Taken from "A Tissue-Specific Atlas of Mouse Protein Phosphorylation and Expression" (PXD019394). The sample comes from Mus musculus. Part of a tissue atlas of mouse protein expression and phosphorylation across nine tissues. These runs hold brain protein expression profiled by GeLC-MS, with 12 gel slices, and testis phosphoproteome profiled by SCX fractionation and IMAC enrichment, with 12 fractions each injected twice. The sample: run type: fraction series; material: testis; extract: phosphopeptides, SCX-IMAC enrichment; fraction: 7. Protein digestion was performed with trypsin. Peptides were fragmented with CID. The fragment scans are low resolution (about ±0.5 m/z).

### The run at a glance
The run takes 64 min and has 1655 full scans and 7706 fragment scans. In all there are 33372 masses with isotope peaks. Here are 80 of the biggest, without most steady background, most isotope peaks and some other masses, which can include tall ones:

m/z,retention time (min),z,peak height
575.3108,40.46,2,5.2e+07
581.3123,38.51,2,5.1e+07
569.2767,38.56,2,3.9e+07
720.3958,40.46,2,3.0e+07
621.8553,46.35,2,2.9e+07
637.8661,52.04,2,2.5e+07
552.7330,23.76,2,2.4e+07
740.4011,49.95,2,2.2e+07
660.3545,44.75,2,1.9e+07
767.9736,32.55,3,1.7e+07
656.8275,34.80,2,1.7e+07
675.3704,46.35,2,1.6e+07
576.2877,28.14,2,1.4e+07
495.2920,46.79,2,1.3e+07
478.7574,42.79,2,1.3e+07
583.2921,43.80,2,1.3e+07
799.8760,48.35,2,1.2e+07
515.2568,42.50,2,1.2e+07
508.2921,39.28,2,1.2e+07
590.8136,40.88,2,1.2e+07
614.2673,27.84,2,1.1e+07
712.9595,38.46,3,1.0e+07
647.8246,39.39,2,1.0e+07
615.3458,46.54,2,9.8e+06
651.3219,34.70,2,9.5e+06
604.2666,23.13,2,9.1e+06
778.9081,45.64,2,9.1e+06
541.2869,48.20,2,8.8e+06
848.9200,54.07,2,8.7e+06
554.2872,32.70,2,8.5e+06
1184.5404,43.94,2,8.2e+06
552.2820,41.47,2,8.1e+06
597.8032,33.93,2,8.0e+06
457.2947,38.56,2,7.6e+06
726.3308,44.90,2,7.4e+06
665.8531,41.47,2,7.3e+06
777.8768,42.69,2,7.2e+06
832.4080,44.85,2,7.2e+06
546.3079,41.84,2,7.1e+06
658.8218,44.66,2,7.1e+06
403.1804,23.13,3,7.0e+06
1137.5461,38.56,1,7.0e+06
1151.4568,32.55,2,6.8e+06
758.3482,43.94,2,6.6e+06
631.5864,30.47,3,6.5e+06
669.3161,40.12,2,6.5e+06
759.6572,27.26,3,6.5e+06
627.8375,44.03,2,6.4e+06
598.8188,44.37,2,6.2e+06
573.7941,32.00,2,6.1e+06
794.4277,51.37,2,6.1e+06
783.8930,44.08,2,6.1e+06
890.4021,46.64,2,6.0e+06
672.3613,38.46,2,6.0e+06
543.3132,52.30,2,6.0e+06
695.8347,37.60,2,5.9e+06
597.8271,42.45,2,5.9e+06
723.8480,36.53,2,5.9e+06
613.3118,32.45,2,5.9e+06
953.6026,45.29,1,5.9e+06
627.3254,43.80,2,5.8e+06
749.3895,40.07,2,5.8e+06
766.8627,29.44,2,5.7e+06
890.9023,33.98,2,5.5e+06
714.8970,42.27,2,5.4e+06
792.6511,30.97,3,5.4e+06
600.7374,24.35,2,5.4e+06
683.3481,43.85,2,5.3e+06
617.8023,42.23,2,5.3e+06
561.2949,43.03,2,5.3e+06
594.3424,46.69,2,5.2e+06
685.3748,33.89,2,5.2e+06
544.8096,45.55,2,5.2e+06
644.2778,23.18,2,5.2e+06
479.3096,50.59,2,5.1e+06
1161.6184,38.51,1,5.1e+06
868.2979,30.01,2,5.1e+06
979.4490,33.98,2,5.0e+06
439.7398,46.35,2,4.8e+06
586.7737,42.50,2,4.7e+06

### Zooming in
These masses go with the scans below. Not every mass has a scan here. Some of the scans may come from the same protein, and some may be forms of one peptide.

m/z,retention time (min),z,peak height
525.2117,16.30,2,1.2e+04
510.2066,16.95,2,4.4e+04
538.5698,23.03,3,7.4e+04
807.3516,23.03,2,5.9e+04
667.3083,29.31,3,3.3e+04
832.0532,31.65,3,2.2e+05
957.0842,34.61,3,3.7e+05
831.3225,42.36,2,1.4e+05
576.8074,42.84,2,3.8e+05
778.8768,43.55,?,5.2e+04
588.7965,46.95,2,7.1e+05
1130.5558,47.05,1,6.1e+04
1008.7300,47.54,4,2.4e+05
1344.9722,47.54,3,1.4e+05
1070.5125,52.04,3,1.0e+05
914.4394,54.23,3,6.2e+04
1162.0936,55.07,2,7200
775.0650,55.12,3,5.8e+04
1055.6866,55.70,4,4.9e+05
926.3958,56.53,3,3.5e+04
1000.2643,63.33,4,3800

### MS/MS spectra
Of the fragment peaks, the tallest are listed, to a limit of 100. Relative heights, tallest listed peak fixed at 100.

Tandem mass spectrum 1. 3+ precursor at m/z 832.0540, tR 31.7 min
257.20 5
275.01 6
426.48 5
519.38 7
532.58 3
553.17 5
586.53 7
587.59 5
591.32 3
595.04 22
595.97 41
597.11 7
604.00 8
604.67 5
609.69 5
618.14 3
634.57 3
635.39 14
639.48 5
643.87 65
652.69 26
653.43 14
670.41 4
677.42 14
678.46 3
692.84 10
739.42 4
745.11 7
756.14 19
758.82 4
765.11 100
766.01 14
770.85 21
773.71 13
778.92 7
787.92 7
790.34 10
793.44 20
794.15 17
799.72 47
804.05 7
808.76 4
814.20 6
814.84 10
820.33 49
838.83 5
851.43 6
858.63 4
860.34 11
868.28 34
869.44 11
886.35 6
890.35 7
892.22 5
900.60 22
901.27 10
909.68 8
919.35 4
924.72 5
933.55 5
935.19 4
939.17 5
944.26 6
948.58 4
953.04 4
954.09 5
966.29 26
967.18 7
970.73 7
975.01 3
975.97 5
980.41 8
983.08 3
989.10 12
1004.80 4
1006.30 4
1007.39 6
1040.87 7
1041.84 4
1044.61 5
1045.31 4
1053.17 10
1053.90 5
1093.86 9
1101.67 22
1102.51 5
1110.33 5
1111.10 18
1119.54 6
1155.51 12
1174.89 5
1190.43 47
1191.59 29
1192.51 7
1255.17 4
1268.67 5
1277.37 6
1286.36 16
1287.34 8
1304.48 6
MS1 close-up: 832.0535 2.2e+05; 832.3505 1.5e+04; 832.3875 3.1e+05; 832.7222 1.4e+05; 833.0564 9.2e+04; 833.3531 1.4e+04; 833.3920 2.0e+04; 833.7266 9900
Possible peptides:
1. IATQS[+79.9663]QRTPPGSPSSELSAEDQK, probability 45%
2. IATQSQRT[+79.9663]PPGSPSSELSAEDQK, probability 25%
3. IAT[+79.9663]QSQRTPPGSPSSELSAEDQK, probability 15%
4. IATQSQRTPPGS[+79.9663]PSSELSAEDQK, probability 10%
Source protein: Spindle and centriole-associated protein 1 (Spice1, Q8C804)
Annotation, taking the likeliest candidate: y15++ (765.11); b12-H2O++ (643.87); y11 (1190.43); precursor-H3PO4+++ (799.72); y11++ or y17+++ (595.97); b8-H3PO4 (868.28); y11 M+1 (1191.59); b12++ or b13-H3PO4++ (652.69); b8 (966.29); b21-H2O++ (1101.67); b17-H2O++ (900.60); y21+++ (770.85); y6 (677.42); y21++ (1155.51); b17-H3PO4++ (860.34); b8-H3PO4 M+1 (869.44); y7 (790.34); b20++ (1053.17); b12-H3PO4++ (604.00); y19++ (1040.87); b16-H3PO4++ (804.05); b8 M+1 (967.18); b11-H3PO4 (1119.54); y12 (1277.37); b12 (1304.48); y2 (275.01); b15-H3PO4++ (739.42); y8 (919.35); y9 (1006.30); b18++ (953.04); y6 M+1 (678.46)

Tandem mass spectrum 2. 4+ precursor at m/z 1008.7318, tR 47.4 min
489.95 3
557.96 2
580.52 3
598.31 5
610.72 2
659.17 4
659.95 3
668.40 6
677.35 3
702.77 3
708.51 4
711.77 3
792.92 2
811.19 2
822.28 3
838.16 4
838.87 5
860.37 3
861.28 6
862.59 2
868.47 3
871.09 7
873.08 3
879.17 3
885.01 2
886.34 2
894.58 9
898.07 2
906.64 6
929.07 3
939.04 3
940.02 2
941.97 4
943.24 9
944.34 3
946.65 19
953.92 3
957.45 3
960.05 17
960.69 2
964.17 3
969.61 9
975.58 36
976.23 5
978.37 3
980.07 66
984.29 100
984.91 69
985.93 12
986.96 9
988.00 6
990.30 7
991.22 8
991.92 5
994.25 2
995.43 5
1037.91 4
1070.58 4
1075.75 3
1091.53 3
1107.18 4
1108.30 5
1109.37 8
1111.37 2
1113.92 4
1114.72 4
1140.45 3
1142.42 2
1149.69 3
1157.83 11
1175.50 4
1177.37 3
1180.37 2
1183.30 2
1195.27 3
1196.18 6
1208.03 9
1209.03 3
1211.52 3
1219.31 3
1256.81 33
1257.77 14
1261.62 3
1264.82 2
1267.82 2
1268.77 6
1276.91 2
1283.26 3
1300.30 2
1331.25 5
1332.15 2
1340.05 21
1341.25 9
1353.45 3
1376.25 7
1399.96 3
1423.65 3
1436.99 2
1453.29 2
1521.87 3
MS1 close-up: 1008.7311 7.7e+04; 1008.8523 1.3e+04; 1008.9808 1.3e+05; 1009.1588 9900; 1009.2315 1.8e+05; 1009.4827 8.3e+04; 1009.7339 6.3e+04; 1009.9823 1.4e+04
Possible peptides:
1. NQENVSHLSVSSAS[+79.9663]PTSSVASAAGSVTSSSLQKS[+79.9663]PTLLR, probability 50%
2. NQENVSHLSVSSAS[+79.9663]PTSSVASAAGSVTSSSLQKSPT[+79.9663]LLR, probability 5%
3. anything else, probability 45%
Source protein: Protein AF-10 (Mllt10, O54826), if the peptide is right
Annotation, taking the likeliest candidate: precursor-H3PO4++++ (984.29); y29+++ (975.58); y25++ (1256.81); y26++ (1340.05); y28+++ (946.65); y23++ (1157.83); y24++ or y25-H3PO4++ (1208.03); y7 (894.58); y29-H2O+++ (969.61); y6-H3PO4 (668.40)

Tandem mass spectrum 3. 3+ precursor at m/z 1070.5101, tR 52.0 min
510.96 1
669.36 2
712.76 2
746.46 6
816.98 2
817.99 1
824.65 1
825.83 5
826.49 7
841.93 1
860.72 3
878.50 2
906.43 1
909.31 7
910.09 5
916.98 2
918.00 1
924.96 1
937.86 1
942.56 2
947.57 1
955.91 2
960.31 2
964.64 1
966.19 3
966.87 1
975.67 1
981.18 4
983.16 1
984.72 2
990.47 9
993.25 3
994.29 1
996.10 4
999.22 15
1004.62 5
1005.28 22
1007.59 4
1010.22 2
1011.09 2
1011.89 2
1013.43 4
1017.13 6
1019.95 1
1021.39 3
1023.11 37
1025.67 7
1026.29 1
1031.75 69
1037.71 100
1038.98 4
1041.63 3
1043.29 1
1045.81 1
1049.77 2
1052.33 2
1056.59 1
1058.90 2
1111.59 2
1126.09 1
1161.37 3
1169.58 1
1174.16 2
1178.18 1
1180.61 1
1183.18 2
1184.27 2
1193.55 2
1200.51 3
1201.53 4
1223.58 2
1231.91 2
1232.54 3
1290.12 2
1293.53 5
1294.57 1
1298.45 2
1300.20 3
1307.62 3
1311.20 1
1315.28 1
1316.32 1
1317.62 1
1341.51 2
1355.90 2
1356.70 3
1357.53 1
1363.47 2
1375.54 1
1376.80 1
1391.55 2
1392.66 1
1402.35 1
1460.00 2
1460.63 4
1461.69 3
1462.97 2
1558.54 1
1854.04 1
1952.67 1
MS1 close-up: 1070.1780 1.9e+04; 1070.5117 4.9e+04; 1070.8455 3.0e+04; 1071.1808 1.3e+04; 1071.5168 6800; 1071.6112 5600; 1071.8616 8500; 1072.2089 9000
Possible peptides:
1. VALDVLNERTS[+79.9663]LS[+79.9663]PESHPIEDGITLSQK at M+1, probability 80%
2. VALDVLNERT[+79.9663]SLS[+79.9663]PESHPIEDGITLSQK at M+1, probability 15%
Source protein: PWWP domain-containing DNA repair factor 3A (Pwwp3a, Q6DID5)
Annotation, taking the likeliest candidate: precursor-H3PO4+++ (1037.71); b17++ (1005.28); y9 (990.47); y16++ (909.31); y7 (746.46); y15++ (825.83); b13-H3PO4 (1460.63); b17-H2O++ (996.10); y11 (1200.51); b13-H3PO4 M+1 (1461.69); y17++ (966.19); y15-H2O++ (816.98); b21-H3PO4++ (1183.18); b12 (1391.55); y13++ (712.76); b17-H3PO4++ (955.91); b12 M+1 (1392.66)

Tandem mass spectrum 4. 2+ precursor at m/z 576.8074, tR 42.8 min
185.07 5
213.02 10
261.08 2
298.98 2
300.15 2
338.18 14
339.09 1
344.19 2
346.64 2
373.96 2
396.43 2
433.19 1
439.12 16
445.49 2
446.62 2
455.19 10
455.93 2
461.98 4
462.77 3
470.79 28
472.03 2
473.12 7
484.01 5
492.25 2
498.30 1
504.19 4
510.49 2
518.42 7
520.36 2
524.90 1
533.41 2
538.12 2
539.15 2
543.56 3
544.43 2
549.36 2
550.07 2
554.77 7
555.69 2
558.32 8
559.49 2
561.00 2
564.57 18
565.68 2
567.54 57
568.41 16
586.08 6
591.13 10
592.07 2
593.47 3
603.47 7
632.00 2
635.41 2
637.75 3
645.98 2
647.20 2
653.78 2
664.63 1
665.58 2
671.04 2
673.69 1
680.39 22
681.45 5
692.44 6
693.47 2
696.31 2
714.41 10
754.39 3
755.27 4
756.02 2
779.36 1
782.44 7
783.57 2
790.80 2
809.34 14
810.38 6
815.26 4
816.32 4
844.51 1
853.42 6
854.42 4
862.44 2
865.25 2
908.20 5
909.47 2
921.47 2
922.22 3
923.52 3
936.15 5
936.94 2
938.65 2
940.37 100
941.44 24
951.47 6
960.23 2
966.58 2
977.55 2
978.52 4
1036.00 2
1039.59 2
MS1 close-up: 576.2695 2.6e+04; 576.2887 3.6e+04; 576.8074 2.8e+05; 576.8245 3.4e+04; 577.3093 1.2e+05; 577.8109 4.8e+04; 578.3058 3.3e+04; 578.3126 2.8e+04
Possible peptides:
1. IVMELQTYR, probability 99%
Source protein: Pyruvate dehydrogenase E1 component subunit alpha, testis-specific form, mitochondrial (Pdha2, P35487)
Annotation: y7 (940.37); precursor-H2O++ (567.54); y7++ (470.79); y7 M+1 (941.44); y5 (680.39); y3 (439.12); y2 (338.18); y6 (809.34); b4-H2O (455.19); b2 (213.02); b6 (714.41); a5 (558.32); b4 (473.12); y6 M+1 (810.38); a2 (185.07); y5 M+1 (681.45); b8 (978.52); b7 (815.26); b3 (344.19)

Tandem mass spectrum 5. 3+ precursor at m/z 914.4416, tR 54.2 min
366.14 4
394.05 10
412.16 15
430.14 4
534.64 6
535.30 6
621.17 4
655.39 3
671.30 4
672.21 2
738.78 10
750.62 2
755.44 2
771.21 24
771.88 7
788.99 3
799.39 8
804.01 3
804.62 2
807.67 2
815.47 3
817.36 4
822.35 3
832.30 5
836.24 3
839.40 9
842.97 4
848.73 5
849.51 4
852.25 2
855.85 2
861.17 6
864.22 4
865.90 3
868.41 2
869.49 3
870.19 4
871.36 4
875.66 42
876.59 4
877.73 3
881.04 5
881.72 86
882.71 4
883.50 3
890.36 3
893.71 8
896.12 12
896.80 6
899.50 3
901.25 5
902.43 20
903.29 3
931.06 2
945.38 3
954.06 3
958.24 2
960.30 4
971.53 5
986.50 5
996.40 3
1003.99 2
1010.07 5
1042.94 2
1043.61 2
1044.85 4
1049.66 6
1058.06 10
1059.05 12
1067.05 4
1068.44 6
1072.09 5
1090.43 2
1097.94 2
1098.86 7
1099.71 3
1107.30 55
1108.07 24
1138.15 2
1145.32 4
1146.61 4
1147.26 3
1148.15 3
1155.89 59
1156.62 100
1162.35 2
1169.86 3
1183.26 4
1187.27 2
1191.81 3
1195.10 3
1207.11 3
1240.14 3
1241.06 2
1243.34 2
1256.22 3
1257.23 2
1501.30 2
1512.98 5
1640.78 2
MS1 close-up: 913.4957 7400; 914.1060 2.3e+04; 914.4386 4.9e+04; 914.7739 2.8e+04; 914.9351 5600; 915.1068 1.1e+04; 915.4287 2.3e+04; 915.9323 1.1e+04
Possible peptides:
1. AGTTVPES[+79.9663]IHS[+79.9663]FIGDGLVKPEALNK at M+1, probability 95%
Source protein: Serine/threonine-protein kinase mTOR (Mtor, Q9JLN9)
Annotation: precursor-H3PO4+++ (881.72); y20++ (1155.89); y20-H3PO4++ or y19++ (1107.30); y20+++ (771.21); b5-H2O or b8++ (412.16); y19+++ or y20-H3PO4+++ (738.78); y7 (799.39); b18++ (971.53); b19-H3PO4++ (986.50); y6 (671.30); b5 (430.14); b23-H3PO4++ (1191.81); y22++ (1256.22); y6 M+1 (672.21)

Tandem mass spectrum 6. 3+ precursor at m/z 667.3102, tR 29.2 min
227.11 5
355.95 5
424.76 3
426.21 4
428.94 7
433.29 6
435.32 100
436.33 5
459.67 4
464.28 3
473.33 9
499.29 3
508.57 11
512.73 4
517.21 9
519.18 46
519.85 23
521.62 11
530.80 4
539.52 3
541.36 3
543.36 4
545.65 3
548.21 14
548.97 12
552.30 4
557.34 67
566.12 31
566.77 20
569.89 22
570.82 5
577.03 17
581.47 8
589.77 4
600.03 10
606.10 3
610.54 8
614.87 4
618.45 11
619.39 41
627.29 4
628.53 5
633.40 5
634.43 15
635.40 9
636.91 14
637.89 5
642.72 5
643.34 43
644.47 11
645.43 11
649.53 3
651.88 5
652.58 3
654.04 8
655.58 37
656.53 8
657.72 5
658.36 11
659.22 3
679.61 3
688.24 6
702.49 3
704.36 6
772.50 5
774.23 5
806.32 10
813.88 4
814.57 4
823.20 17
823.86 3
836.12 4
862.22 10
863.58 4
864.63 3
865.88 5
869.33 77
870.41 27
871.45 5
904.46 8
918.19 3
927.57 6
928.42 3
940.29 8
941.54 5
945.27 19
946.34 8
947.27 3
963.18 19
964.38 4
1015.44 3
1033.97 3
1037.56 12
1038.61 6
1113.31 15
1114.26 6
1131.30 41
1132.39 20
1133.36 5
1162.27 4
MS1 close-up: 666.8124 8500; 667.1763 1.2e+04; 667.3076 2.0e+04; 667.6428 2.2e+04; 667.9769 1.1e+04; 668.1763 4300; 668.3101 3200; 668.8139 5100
Possible peptides:
1. SST[+79.9663]PSHGQTPAPEPISAQK, probability 50%
2. SS[+79.9663]TPSHGQTPAPEPISAQK, probability 30%
3. S[+79.9663]STPSHGQTPAPEPISAQK, probability 20%
Source protein: B-cell CLL/lymphoma 9 protein (Bcl9, Q9D219)
Annotation, taking the likeliest candidate: y8++ (435.32); y8 (869.33); b11-H2O++ (557.34); y10++ (519.18); y6 (643.34); b11 (1131.30); b11++ (566.12); y8 M+1 (870.41); y11++ (569.89); b11 M+1 (1132.39); b9 (963.18); b9-H2O (945.27); y16++ (823.20); b11-H2O (1113.31); y10 (1037.56); b10-H2O++ (521.62); y6 M+1 (644.47); b8 (862.22); b9-H2O++ (473.33); b11-H3PO4++ (517.21); y9 (940.29); b9-H2O M+1 (946.34); y10 M+1 (1038.61); b11-H2O M+1 (1114.26); b3 (355.95); y15++ (774.23)

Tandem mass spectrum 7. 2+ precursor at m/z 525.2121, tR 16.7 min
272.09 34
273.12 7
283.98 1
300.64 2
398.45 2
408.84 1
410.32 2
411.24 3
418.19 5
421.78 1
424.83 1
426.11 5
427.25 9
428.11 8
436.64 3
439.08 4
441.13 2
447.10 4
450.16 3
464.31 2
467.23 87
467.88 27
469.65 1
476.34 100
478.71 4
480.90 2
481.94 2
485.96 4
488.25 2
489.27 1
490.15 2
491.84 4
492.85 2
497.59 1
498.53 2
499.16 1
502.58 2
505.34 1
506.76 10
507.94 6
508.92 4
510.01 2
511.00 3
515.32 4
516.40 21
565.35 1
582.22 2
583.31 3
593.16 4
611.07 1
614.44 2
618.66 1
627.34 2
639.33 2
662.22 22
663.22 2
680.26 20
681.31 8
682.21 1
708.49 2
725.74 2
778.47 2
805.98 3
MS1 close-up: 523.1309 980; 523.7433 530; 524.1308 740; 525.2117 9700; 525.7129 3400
Possible peptides: unidentified

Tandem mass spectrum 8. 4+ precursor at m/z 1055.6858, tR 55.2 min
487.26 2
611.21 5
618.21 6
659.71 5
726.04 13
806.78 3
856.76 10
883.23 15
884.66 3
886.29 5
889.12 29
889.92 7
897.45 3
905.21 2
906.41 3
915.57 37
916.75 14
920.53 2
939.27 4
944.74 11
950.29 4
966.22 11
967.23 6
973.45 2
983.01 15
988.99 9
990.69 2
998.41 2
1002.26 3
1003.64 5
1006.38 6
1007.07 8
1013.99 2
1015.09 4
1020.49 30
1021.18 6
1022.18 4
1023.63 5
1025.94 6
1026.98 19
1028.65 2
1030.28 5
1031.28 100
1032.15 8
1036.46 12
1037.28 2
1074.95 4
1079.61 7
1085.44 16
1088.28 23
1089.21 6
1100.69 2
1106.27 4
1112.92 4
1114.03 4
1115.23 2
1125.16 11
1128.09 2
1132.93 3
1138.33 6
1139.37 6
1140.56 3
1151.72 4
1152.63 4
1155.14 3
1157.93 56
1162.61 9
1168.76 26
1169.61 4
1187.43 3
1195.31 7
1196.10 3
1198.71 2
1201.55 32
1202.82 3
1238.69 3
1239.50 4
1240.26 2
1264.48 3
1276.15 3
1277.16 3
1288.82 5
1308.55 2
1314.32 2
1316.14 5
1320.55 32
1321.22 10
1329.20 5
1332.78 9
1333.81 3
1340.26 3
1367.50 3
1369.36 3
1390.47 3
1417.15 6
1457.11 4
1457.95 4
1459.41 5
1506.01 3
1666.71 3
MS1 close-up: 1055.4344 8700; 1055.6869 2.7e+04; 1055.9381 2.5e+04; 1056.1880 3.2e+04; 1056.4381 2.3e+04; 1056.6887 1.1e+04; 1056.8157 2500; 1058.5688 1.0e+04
Possible peptides:
1. IFDEIMGC[+57.0215]FC[+57.0215]DS[+79.9663]PPQS[+79.9663]PTFPESGHTSLYDEDKVPR at M+1, probability 80%
2. IFDEIMGC[+57.0215]FC[+57.0215]DS[+79.9663]PPQSPT[+79.9663]FPESGHTSLYDEDKVPR at M+1, probability 10%
Source protein: Acetyl-CoA carboxylase 1 (Acaca, Q5SWU9)
Annotation, taking the likeliest candidate: precursor-H3PO4++++ (1031.28); y29+++ (1157.93); y16++ (915.57); y33+++ (1320.55); y30+++ (1201.55); y23+++ (889.12); y30-H3PO4+++ (1168.76); y19++ (1088.28); y27+++ or a9 (1085.44); y25+++ (983.01); y19+++ (726.04); y26+++ (1036.46); b8 (966.22); y24+++ (944.74); y22+++ (856.76); y17++ (988.99); y20-H2O++ (1162.61); y23++ (1332.78); b5 (618.21); b8 M+1 (967.23); b4-H2O (487.26)

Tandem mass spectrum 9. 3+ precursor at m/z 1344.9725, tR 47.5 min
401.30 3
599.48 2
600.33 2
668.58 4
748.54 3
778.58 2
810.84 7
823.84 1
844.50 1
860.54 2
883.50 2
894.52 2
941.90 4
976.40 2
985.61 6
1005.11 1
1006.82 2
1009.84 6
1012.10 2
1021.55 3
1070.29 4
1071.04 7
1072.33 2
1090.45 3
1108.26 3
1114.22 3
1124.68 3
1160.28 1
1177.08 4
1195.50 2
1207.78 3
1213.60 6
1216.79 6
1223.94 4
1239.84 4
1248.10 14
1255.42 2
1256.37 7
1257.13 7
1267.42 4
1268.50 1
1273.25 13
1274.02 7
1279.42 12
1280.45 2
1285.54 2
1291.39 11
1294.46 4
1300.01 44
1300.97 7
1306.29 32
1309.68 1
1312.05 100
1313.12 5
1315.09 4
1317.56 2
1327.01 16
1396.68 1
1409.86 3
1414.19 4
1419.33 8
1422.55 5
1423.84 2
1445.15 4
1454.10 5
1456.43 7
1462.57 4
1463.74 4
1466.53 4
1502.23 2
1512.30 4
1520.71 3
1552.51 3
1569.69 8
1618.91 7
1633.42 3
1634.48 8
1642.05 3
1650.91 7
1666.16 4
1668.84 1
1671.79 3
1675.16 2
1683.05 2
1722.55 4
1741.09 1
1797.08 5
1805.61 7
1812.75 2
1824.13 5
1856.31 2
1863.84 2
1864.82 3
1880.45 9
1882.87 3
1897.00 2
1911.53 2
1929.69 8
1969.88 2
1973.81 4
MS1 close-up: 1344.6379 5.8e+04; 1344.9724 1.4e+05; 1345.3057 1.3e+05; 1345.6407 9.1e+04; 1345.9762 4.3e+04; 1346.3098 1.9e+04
Possible peptides:
1. NQENVSHLSVSSAS[+79.9663]PTSSVASAAGSVTSSSLQKS[+79.9663]PTLLR at M+1, probability 50%
2. NQENVSHLSVSS[+79.9663]ASPTSSVASAAGSVTSSSLQKS[+79.9663]PTLLR at M+1, probability 15%
3. NQENVSHLSVSSASPTS[+79.9663]SVASAAGSVTSSSLQKS[+79.9663]PTLLR at M+1, probability 5%
4. anything else, probability 30%
Source protein: Protein AF-10 (Mllt10, O54826), if the peptide is right
Annotation, taking the likeliest candidate: precursor-H3PO4+++ (1312.05); y27-H3PO4++ (1327.01); y25-NH3++ or y25-H2O++ (1248.10); y26-H3PO4++ (1291.39); b38-H3PO4++ (1880.45); b38++ (1929.69); y28++ (1419.33); b32++ (1569.69); b16-H3PO4++ (810.84); y19++ (985.61); b37-H3PO4++ (1824.13); b14-H3PO4 (1422.55); b19-H2O (1973.81); y30++ (1512.30); b10-H2O (1090.45); y10-H3PO4 (1124.68); y3 (401.30); y18 (1882.87); y25-H3PO4++ (1207.78); y22++ (1114.22); y19 (1969.88); y5 (599.48)

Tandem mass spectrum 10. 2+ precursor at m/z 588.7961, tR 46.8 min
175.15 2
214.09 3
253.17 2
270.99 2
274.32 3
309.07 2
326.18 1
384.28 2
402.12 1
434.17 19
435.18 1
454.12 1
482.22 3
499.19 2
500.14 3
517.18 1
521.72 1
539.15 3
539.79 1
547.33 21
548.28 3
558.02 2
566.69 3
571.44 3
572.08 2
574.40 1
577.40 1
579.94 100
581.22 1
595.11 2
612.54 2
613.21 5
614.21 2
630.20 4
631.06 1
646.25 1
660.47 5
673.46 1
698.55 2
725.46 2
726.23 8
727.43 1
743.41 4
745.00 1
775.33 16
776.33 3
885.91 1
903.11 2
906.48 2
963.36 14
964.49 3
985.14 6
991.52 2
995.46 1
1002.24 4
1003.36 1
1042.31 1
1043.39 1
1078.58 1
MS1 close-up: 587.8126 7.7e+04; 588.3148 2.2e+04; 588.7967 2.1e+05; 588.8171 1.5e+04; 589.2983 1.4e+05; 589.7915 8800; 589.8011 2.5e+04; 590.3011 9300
Possible peptides:
1. VNGMDILC[+57.0215]VR, probability 99%
Source protein: Pyruvate dehydrogenase E1 component subunit alpha, testis-specific form, mitochondrial (Pdha2, P35487)
Annotation: precursor-H2O++ (579.94); y4 (547.33); y3 (434.17); y6 (775.33); y8 (963.36); b7-NH3 (726.23); y5 (660.47); b6-NH3 (613.21); b6 (630.20); b7 (743.41); y4 M+1 (548.28); y6 M+1 (776.33); y2 (274.32); y9++ (539.15); y8 M+1 (964.49); b5-NH3 (500.14); b2 (214.09); y8++ (482.22); b5-H2O (499.19); b6-NH3 M+1 (614.21); y3 M+1 (435.18); b6 M+1 (631.06)

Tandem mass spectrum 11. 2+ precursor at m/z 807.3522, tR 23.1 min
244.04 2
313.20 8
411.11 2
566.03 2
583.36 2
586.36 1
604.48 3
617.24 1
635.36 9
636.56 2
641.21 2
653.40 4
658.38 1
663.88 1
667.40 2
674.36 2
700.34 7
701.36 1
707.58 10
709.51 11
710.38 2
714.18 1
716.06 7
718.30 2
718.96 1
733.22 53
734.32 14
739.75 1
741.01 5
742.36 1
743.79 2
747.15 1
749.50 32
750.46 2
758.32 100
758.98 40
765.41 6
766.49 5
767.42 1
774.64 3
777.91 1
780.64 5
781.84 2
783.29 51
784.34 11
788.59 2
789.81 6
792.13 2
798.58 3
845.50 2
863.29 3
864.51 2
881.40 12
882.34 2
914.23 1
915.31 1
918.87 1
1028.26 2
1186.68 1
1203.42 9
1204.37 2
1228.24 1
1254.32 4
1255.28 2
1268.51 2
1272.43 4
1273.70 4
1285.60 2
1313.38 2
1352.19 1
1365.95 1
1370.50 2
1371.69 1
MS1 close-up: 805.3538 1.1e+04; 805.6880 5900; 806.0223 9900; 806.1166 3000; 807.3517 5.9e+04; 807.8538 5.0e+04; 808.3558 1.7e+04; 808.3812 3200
Possible peptides:
1. LSKEQNT[+79.9663]PPKS[+79.9663]PQ, probability 99%
Source protein: La-related protein 4B (Larp4b, Q6A0A2)
Annotation: precursor-H3PO4++ (758.32); y6 (733.22); b7-H3PO4 (783.29); y6 M+1 (734.32); b7 (881.40); b7-H3PO4 M+1 (784.34); y11++ (707.58); y6-H3PO4 (635.36); b10 (1203.42); y3-H3PO4 (313.20); b6 (700.34); b11-H3PO4 (1272.43); b7-H2O (863.29); b11 (1370.50); y10-NH3 (1268.51); y6-H3PO4 M+1 (636.56); y3 (411.11); y10 (1285.60); b10 M+1 (1204.37); b7 M+1 (882.34); b6 M+1 (701.36); b11 M+1 (1371.69)

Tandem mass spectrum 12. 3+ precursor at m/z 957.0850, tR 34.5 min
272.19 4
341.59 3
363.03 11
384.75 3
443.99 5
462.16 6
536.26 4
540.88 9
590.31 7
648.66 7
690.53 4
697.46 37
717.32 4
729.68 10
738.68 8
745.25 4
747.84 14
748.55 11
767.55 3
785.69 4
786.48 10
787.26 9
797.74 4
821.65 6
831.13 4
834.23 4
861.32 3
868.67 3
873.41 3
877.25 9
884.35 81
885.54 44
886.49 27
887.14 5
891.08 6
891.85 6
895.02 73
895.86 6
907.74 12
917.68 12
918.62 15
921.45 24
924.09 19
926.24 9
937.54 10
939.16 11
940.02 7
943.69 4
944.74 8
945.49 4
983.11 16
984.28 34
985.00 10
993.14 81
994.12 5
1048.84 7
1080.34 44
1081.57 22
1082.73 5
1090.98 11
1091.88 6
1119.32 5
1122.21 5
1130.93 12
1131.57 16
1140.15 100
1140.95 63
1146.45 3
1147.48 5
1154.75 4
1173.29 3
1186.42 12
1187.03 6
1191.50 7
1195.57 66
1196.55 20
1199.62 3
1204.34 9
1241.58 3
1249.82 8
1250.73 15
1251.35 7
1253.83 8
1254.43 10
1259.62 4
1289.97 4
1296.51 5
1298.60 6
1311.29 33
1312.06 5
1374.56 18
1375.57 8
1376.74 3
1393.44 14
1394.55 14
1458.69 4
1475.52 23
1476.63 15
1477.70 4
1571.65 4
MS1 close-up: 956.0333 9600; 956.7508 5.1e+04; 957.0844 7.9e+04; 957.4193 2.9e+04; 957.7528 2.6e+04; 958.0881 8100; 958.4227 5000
Possible peptides:
1. SC[+57.0215]DVQPSSERLDTPSEPVPSSSSS[+79.9663]PR at M+1, probability 35%
2. SC[+57.0215]DVQPSSERLDTPSEPVPSS[+79.9663]SSSPR at M+1, probability 25%
3. SC[+57.0215]DVQPSSERLDTPSEPVPSSS[+79.9663]SSPR at M+1, probability 15%
4. SC[+57.0215]DVQPSSERLDTPSEPVPS[+79.9663]SSSSPR at M+1, probability 10%
5. anything else, probability 15%
Source protein: Sperm-associated antigen 8 (Spag8, Q3V0Q6)
Annotation, taking the likeliest candidate: y21++ (1140.15); b18++ (993.14); y8 (884.35); b16++ (895.02); y10 (1080.34); y8 M+1 (885.54); y13++ (697.46); b18-H2O++ or b18-NH3++ (984.28); y24++ (1311.29); b13 (1475.52); precursor-H3PO4+++ (924.09); b12 (1374.56); y9 (983.11); b13 M+1 (1476.63); y13 (1393.44); y14++ (747.84); y13 M+1 (1394.55); y21-H2O++ (1130.93); b3 (363.03); y21-H3PO4++ (1090.98); b13-NH3++ or b13-H2O++ (729.68); y22++ or y23-H3PO4++ (1204.34); y10++ (540.88); b24-H3PO4++ (1249.82); b13++ or y14-H2O++ (738.68); b12 M+1 (1375.57); b25-H3PO4++ (1298.60); y17-H3PO4++ (891.08); b4 (462.16); b4-H2O (443.99); y12 (1296.51); b11 (1259.62); y2 (272.19); b10 (1146.45); b8 (861.32)

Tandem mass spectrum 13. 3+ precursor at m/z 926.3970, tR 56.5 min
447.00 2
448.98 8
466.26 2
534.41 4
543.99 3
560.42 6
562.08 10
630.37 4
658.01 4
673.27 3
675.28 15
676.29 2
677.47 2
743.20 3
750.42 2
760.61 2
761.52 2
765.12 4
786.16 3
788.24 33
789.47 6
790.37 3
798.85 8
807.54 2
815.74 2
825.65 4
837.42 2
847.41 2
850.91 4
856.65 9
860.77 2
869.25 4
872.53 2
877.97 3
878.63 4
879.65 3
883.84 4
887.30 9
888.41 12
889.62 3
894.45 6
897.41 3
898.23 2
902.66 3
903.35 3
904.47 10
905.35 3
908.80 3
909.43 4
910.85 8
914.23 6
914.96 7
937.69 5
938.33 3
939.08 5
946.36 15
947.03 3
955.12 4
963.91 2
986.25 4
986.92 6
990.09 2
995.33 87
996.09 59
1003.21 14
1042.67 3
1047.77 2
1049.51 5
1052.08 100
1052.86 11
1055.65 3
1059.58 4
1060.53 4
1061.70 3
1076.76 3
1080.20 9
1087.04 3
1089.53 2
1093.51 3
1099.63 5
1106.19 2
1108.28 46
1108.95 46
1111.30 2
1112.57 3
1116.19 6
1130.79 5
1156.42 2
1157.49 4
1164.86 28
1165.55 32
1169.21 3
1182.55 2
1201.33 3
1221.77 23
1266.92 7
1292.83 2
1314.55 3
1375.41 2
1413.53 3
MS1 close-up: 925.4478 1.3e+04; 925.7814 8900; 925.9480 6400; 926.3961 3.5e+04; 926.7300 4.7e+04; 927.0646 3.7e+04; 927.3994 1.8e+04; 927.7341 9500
Possible peptides:
1. DGYLLLLDYDSDEEEEQAHS[+79.9663]EVK, probability 85%
2. DGYLLLLDYDS[+79.9663]DEEEEQAHSEVK, probability 10%
Source protein: Predicted gene 10058 (Gm14632, Q62478)
Annotation, taking the likeliest candidate: y17++ (1052.08); y16++ (995.33); y18++ (1108.28); b7 (788.24); y19++ (1164.86); y20++ (1221.77); y16-H3PO4++ (946.36); b6 (675.28); y17-H3PO4++ (1003.21); b5 (562.08); y14++ (856.65); b4 (448.98); b8 (903.35); b6 M+1 (676.29)

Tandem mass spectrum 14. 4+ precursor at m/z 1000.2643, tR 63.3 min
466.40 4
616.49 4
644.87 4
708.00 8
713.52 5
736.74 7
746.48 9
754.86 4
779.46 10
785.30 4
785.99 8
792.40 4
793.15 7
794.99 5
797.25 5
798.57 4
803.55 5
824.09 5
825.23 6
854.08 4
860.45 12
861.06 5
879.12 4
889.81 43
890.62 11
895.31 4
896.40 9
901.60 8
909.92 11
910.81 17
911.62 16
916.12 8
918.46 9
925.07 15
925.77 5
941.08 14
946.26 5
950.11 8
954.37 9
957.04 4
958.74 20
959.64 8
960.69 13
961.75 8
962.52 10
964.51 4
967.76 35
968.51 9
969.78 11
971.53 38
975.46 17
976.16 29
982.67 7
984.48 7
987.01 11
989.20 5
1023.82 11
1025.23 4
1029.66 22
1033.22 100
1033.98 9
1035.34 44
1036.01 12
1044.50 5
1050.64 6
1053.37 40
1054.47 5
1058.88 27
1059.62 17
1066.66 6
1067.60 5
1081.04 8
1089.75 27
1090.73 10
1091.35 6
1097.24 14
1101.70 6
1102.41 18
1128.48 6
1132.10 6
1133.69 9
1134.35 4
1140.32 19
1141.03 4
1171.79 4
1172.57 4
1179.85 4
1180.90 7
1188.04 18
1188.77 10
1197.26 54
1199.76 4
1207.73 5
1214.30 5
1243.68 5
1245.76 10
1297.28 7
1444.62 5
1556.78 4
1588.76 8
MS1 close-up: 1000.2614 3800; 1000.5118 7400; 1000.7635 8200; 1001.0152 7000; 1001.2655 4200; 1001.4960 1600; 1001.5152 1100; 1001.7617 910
Possible peptides:
1. S[+79.9663]TSLLELAPKPTSSINTIDTAPLSSVDSLINKFDSQK, probability 55%
2. STS[+79.9663]LLELAPKPTSSINTIDTAPLSSVDSLINKFDSQK, probability 25%
3. ST[+79.9663]SLLELAPKPTSSINTIDTAPLSSVDSLINKFDSQK, probability 10%
4. anything else, probability 10%
Source protein: Cingulin (Cgn, P59242)
Annotation, taking the likeliest candidate: y19++ (1033.22); y22++ (1197.26); y29+++ (1035.34); y16++ (889.81); b18++ (967.76); y20++ (1089.75); b18-H2O++ (958.74); y21++ (1140.32); b17++ (910.81); y17++ (925.07); b16++ (860.45); y8-NH3 (962.52); b18-H3PO4++ (918.46); b15-NH3 (1588.76); y24++ (1297.28); b8 (895.31)

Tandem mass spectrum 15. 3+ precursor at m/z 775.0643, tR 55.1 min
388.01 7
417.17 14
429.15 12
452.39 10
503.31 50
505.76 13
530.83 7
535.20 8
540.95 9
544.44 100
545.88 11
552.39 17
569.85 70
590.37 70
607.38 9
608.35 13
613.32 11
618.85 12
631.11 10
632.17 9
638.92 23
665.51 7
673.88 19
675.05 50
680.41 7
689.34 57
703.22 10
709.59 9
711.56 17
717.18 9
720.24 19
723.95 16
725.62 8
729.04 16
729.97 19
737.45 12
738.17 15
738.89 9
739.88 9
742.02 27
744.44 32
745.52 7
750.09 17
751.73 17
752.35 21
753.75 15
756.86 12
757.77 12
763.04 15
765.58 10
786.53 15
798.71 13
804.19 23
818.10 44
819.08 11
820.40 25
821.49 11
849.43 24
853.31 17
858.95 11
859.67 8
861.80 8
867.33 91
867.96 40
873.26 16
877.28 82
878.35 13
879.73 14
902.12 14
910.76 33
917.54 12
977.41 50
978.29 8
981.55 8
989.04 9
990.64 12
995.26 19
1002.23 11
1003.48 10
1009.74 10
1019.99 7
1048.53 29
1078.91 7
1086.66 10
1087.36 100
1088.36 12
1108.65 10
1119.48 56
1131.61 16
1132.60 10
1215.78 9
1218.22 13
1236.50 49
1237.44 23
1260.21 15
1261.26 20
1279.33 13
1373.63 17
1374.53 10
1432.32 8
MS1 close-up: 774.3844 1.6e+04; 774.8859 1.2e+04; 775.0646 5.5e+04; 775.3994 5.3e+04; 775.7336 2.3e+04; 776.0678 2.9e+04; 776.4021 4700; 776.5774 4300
Possible peptides:
1. KVS[+79.9663]LVLEQMQPLGMVSPASTK, probability 99%
Source protein: Cingulin (Cgn, P59242)
Annotation: y11++ (544.44); y11 (1087.36); b15++ (867.33); y9 (877.28); b10-H3PO4++ (569.85); y6 (590.37); y7 (689.34); b8 (977.41); b12-H3PO4++ (675.05); y5 (503.31); b10 (1236.50); b14++ (818.10); b17-H3PO4++ or b16++ (910.76); y19++ (1048.53); y8 (820.40); b7 (849.43); b10 M+1 (1237.44); b13++ (752.35); b6 (720.24); b18++ (995.26); y13++ (673.88); b12++ (723.95); y14++ (738.17); b9-H3PO4++ (505.76); y12++ (608.35); y9 M+1 (878.35); y11 M+1 (1088.36); y10 (990.64); y8 M+1 (821.49); b9 (1108.65); b5 (607.38); y12 (1215.78); b8 M+1 (978.29); b16-H3PO4++ (861.80); y11-H2O++ (535.20); y4-H2O (388.01)

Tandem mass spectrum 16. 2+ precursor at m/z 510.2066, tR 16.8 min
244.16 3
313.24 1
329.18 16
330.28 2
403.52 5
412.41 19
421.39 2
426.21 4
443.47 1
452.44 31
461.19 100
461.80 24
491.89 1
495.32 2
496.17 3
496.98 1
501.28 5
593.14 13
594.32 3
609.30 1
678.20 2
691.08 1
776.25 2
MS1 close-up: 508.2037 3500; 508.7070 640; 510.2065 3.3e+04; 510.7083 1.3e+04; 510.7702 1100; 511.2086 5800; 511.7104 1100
Possible peptides:
1. RSS[+79.9663]LS[+79.9663]PGR, probability 95%
Source protein: Probable ATP-dependent RNA helicase DDX23 (Ddx23, D3Z0M9)
Annotation: precursor-H3PO4++ (461.19); y3 (329.18); b5-H3PO4 (593.14); precursor-H2O++ (501.28); b4-H3PO4 (426.21); b5-H3PO4 M+1 (594.32); b2 (244.16); y6 (776.25); y6-H3PO4 (678.20); b3-H3PO4 (313.24)

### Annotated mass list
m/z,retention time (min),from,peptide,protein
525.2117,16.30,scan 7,not assigned,-
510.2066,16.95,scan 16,RSS[+79.9663]LS[+79.9663]PGR,Ddx23
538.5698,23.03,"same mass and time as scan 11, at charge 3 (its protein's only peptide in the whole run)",LSKEQNT[+79.9663]PPKS[+79.9663]PQ,Larp4b (rests on one peptide)
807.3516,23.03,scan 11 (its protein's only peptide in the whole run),LSKEQNT[+79.9663]PPKS[+79.9663]PQ,Larp4b (rests on one peptide)
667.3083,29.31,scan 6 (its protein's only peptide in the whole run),SST[+79.9663]PSHGQTPAPEPISAQK (site uncertain),Bcl9 (rests on one peptide)
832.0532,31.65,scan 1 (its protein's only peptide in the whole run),IATQS[+79.9663]QRTPPGSPSSELSAEDQK (site uncertain),Spice1 (rests on one peptide)
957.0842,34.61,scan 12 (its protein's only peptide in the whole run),SC[+57.0215]DVQPSSERLDTPSEPVPSSSSS[+79.9663]PR at M+1 (site uncertain),Spag8 (rests on one peptide)
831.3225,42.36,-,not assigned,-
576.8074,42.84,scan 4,IVMELQTYR,Pdha2
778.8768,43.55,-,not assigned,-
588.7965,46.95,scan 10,VNGMDILC[+57.0215]VR,Pdha2
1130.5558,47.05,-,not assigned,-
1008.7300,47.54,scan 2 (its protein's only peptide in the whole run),NQENVSHLSVSSAS[+79.9663]PTSSVASAAGSVTSSSLQKS[+79.9663]PTLLR (only a guess),"Mllt10, if the peptide is right (rests on one peptide)"
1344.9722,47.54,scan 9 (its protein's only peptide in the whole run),NQENVSHLSVSSAS[+79.9663]PTSSVASAAGSVTSSSLQKS[+79.9663]PTLLR at M+1 (only a guess),"Mllt10, if the peptide is right (rests on one peptide)"
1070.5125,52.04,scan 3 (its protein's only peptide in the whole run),VALDVLNERTS[+79.9663]LS[+79.9663]PESHPIEDGITLSQK at M+1 (site uncertain),Pwwp3a (rests on one peptide)
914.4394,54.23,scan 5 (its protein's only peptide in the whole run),AGTTVPES[+79.9663]IHS[+79.9663]FIGDGLVKPEALNK at M+1,Mtor (rests on one peptide)
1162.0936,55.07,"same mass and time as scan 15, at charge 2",KVS[+79.9663]LVLEQMQPLGMVSPASTK,Cgn
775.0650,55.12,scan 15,KVS[+79.9663]LVLEQMQPLGMVSPASTK,Cgn
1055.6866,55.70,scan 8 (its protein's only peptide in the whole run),IFDEIMGC[+57.0215]FC[+57.0215]DS[+79.9663]PPQS[+79.9663]PTFPESGHTSLYDEDKVPR at M+1 (site uncertain),Acaca (rests on one peptide)
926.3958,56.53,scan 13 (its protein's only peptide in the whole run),DGYLLLLDYDSDEEEEQAHS[+79.9663]EVK (site uncertain),Predicted gene 10058 (Q62478) (rests on one peptide)
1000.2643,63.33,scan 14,S[+79.9663]TSLLELAPKPTSSINTIDTAPLSSVDSLINKFDSQK (site uncertain),Cgn

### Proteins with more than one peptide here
- Scans 4 and 10: 2 peptides of Pyruvate dehydrogenase E1 component subunit alpha, testis-specific form, mitochondrial (Pdha2, P35487). These scans cover residues 255-264 and 281-289 of its 391 residues.
- Scans 14 and 15: 2 peptides of Cingulin (Cgn, P59242). These scans cover residues 147-183 and 324-344 of its 1191 residues.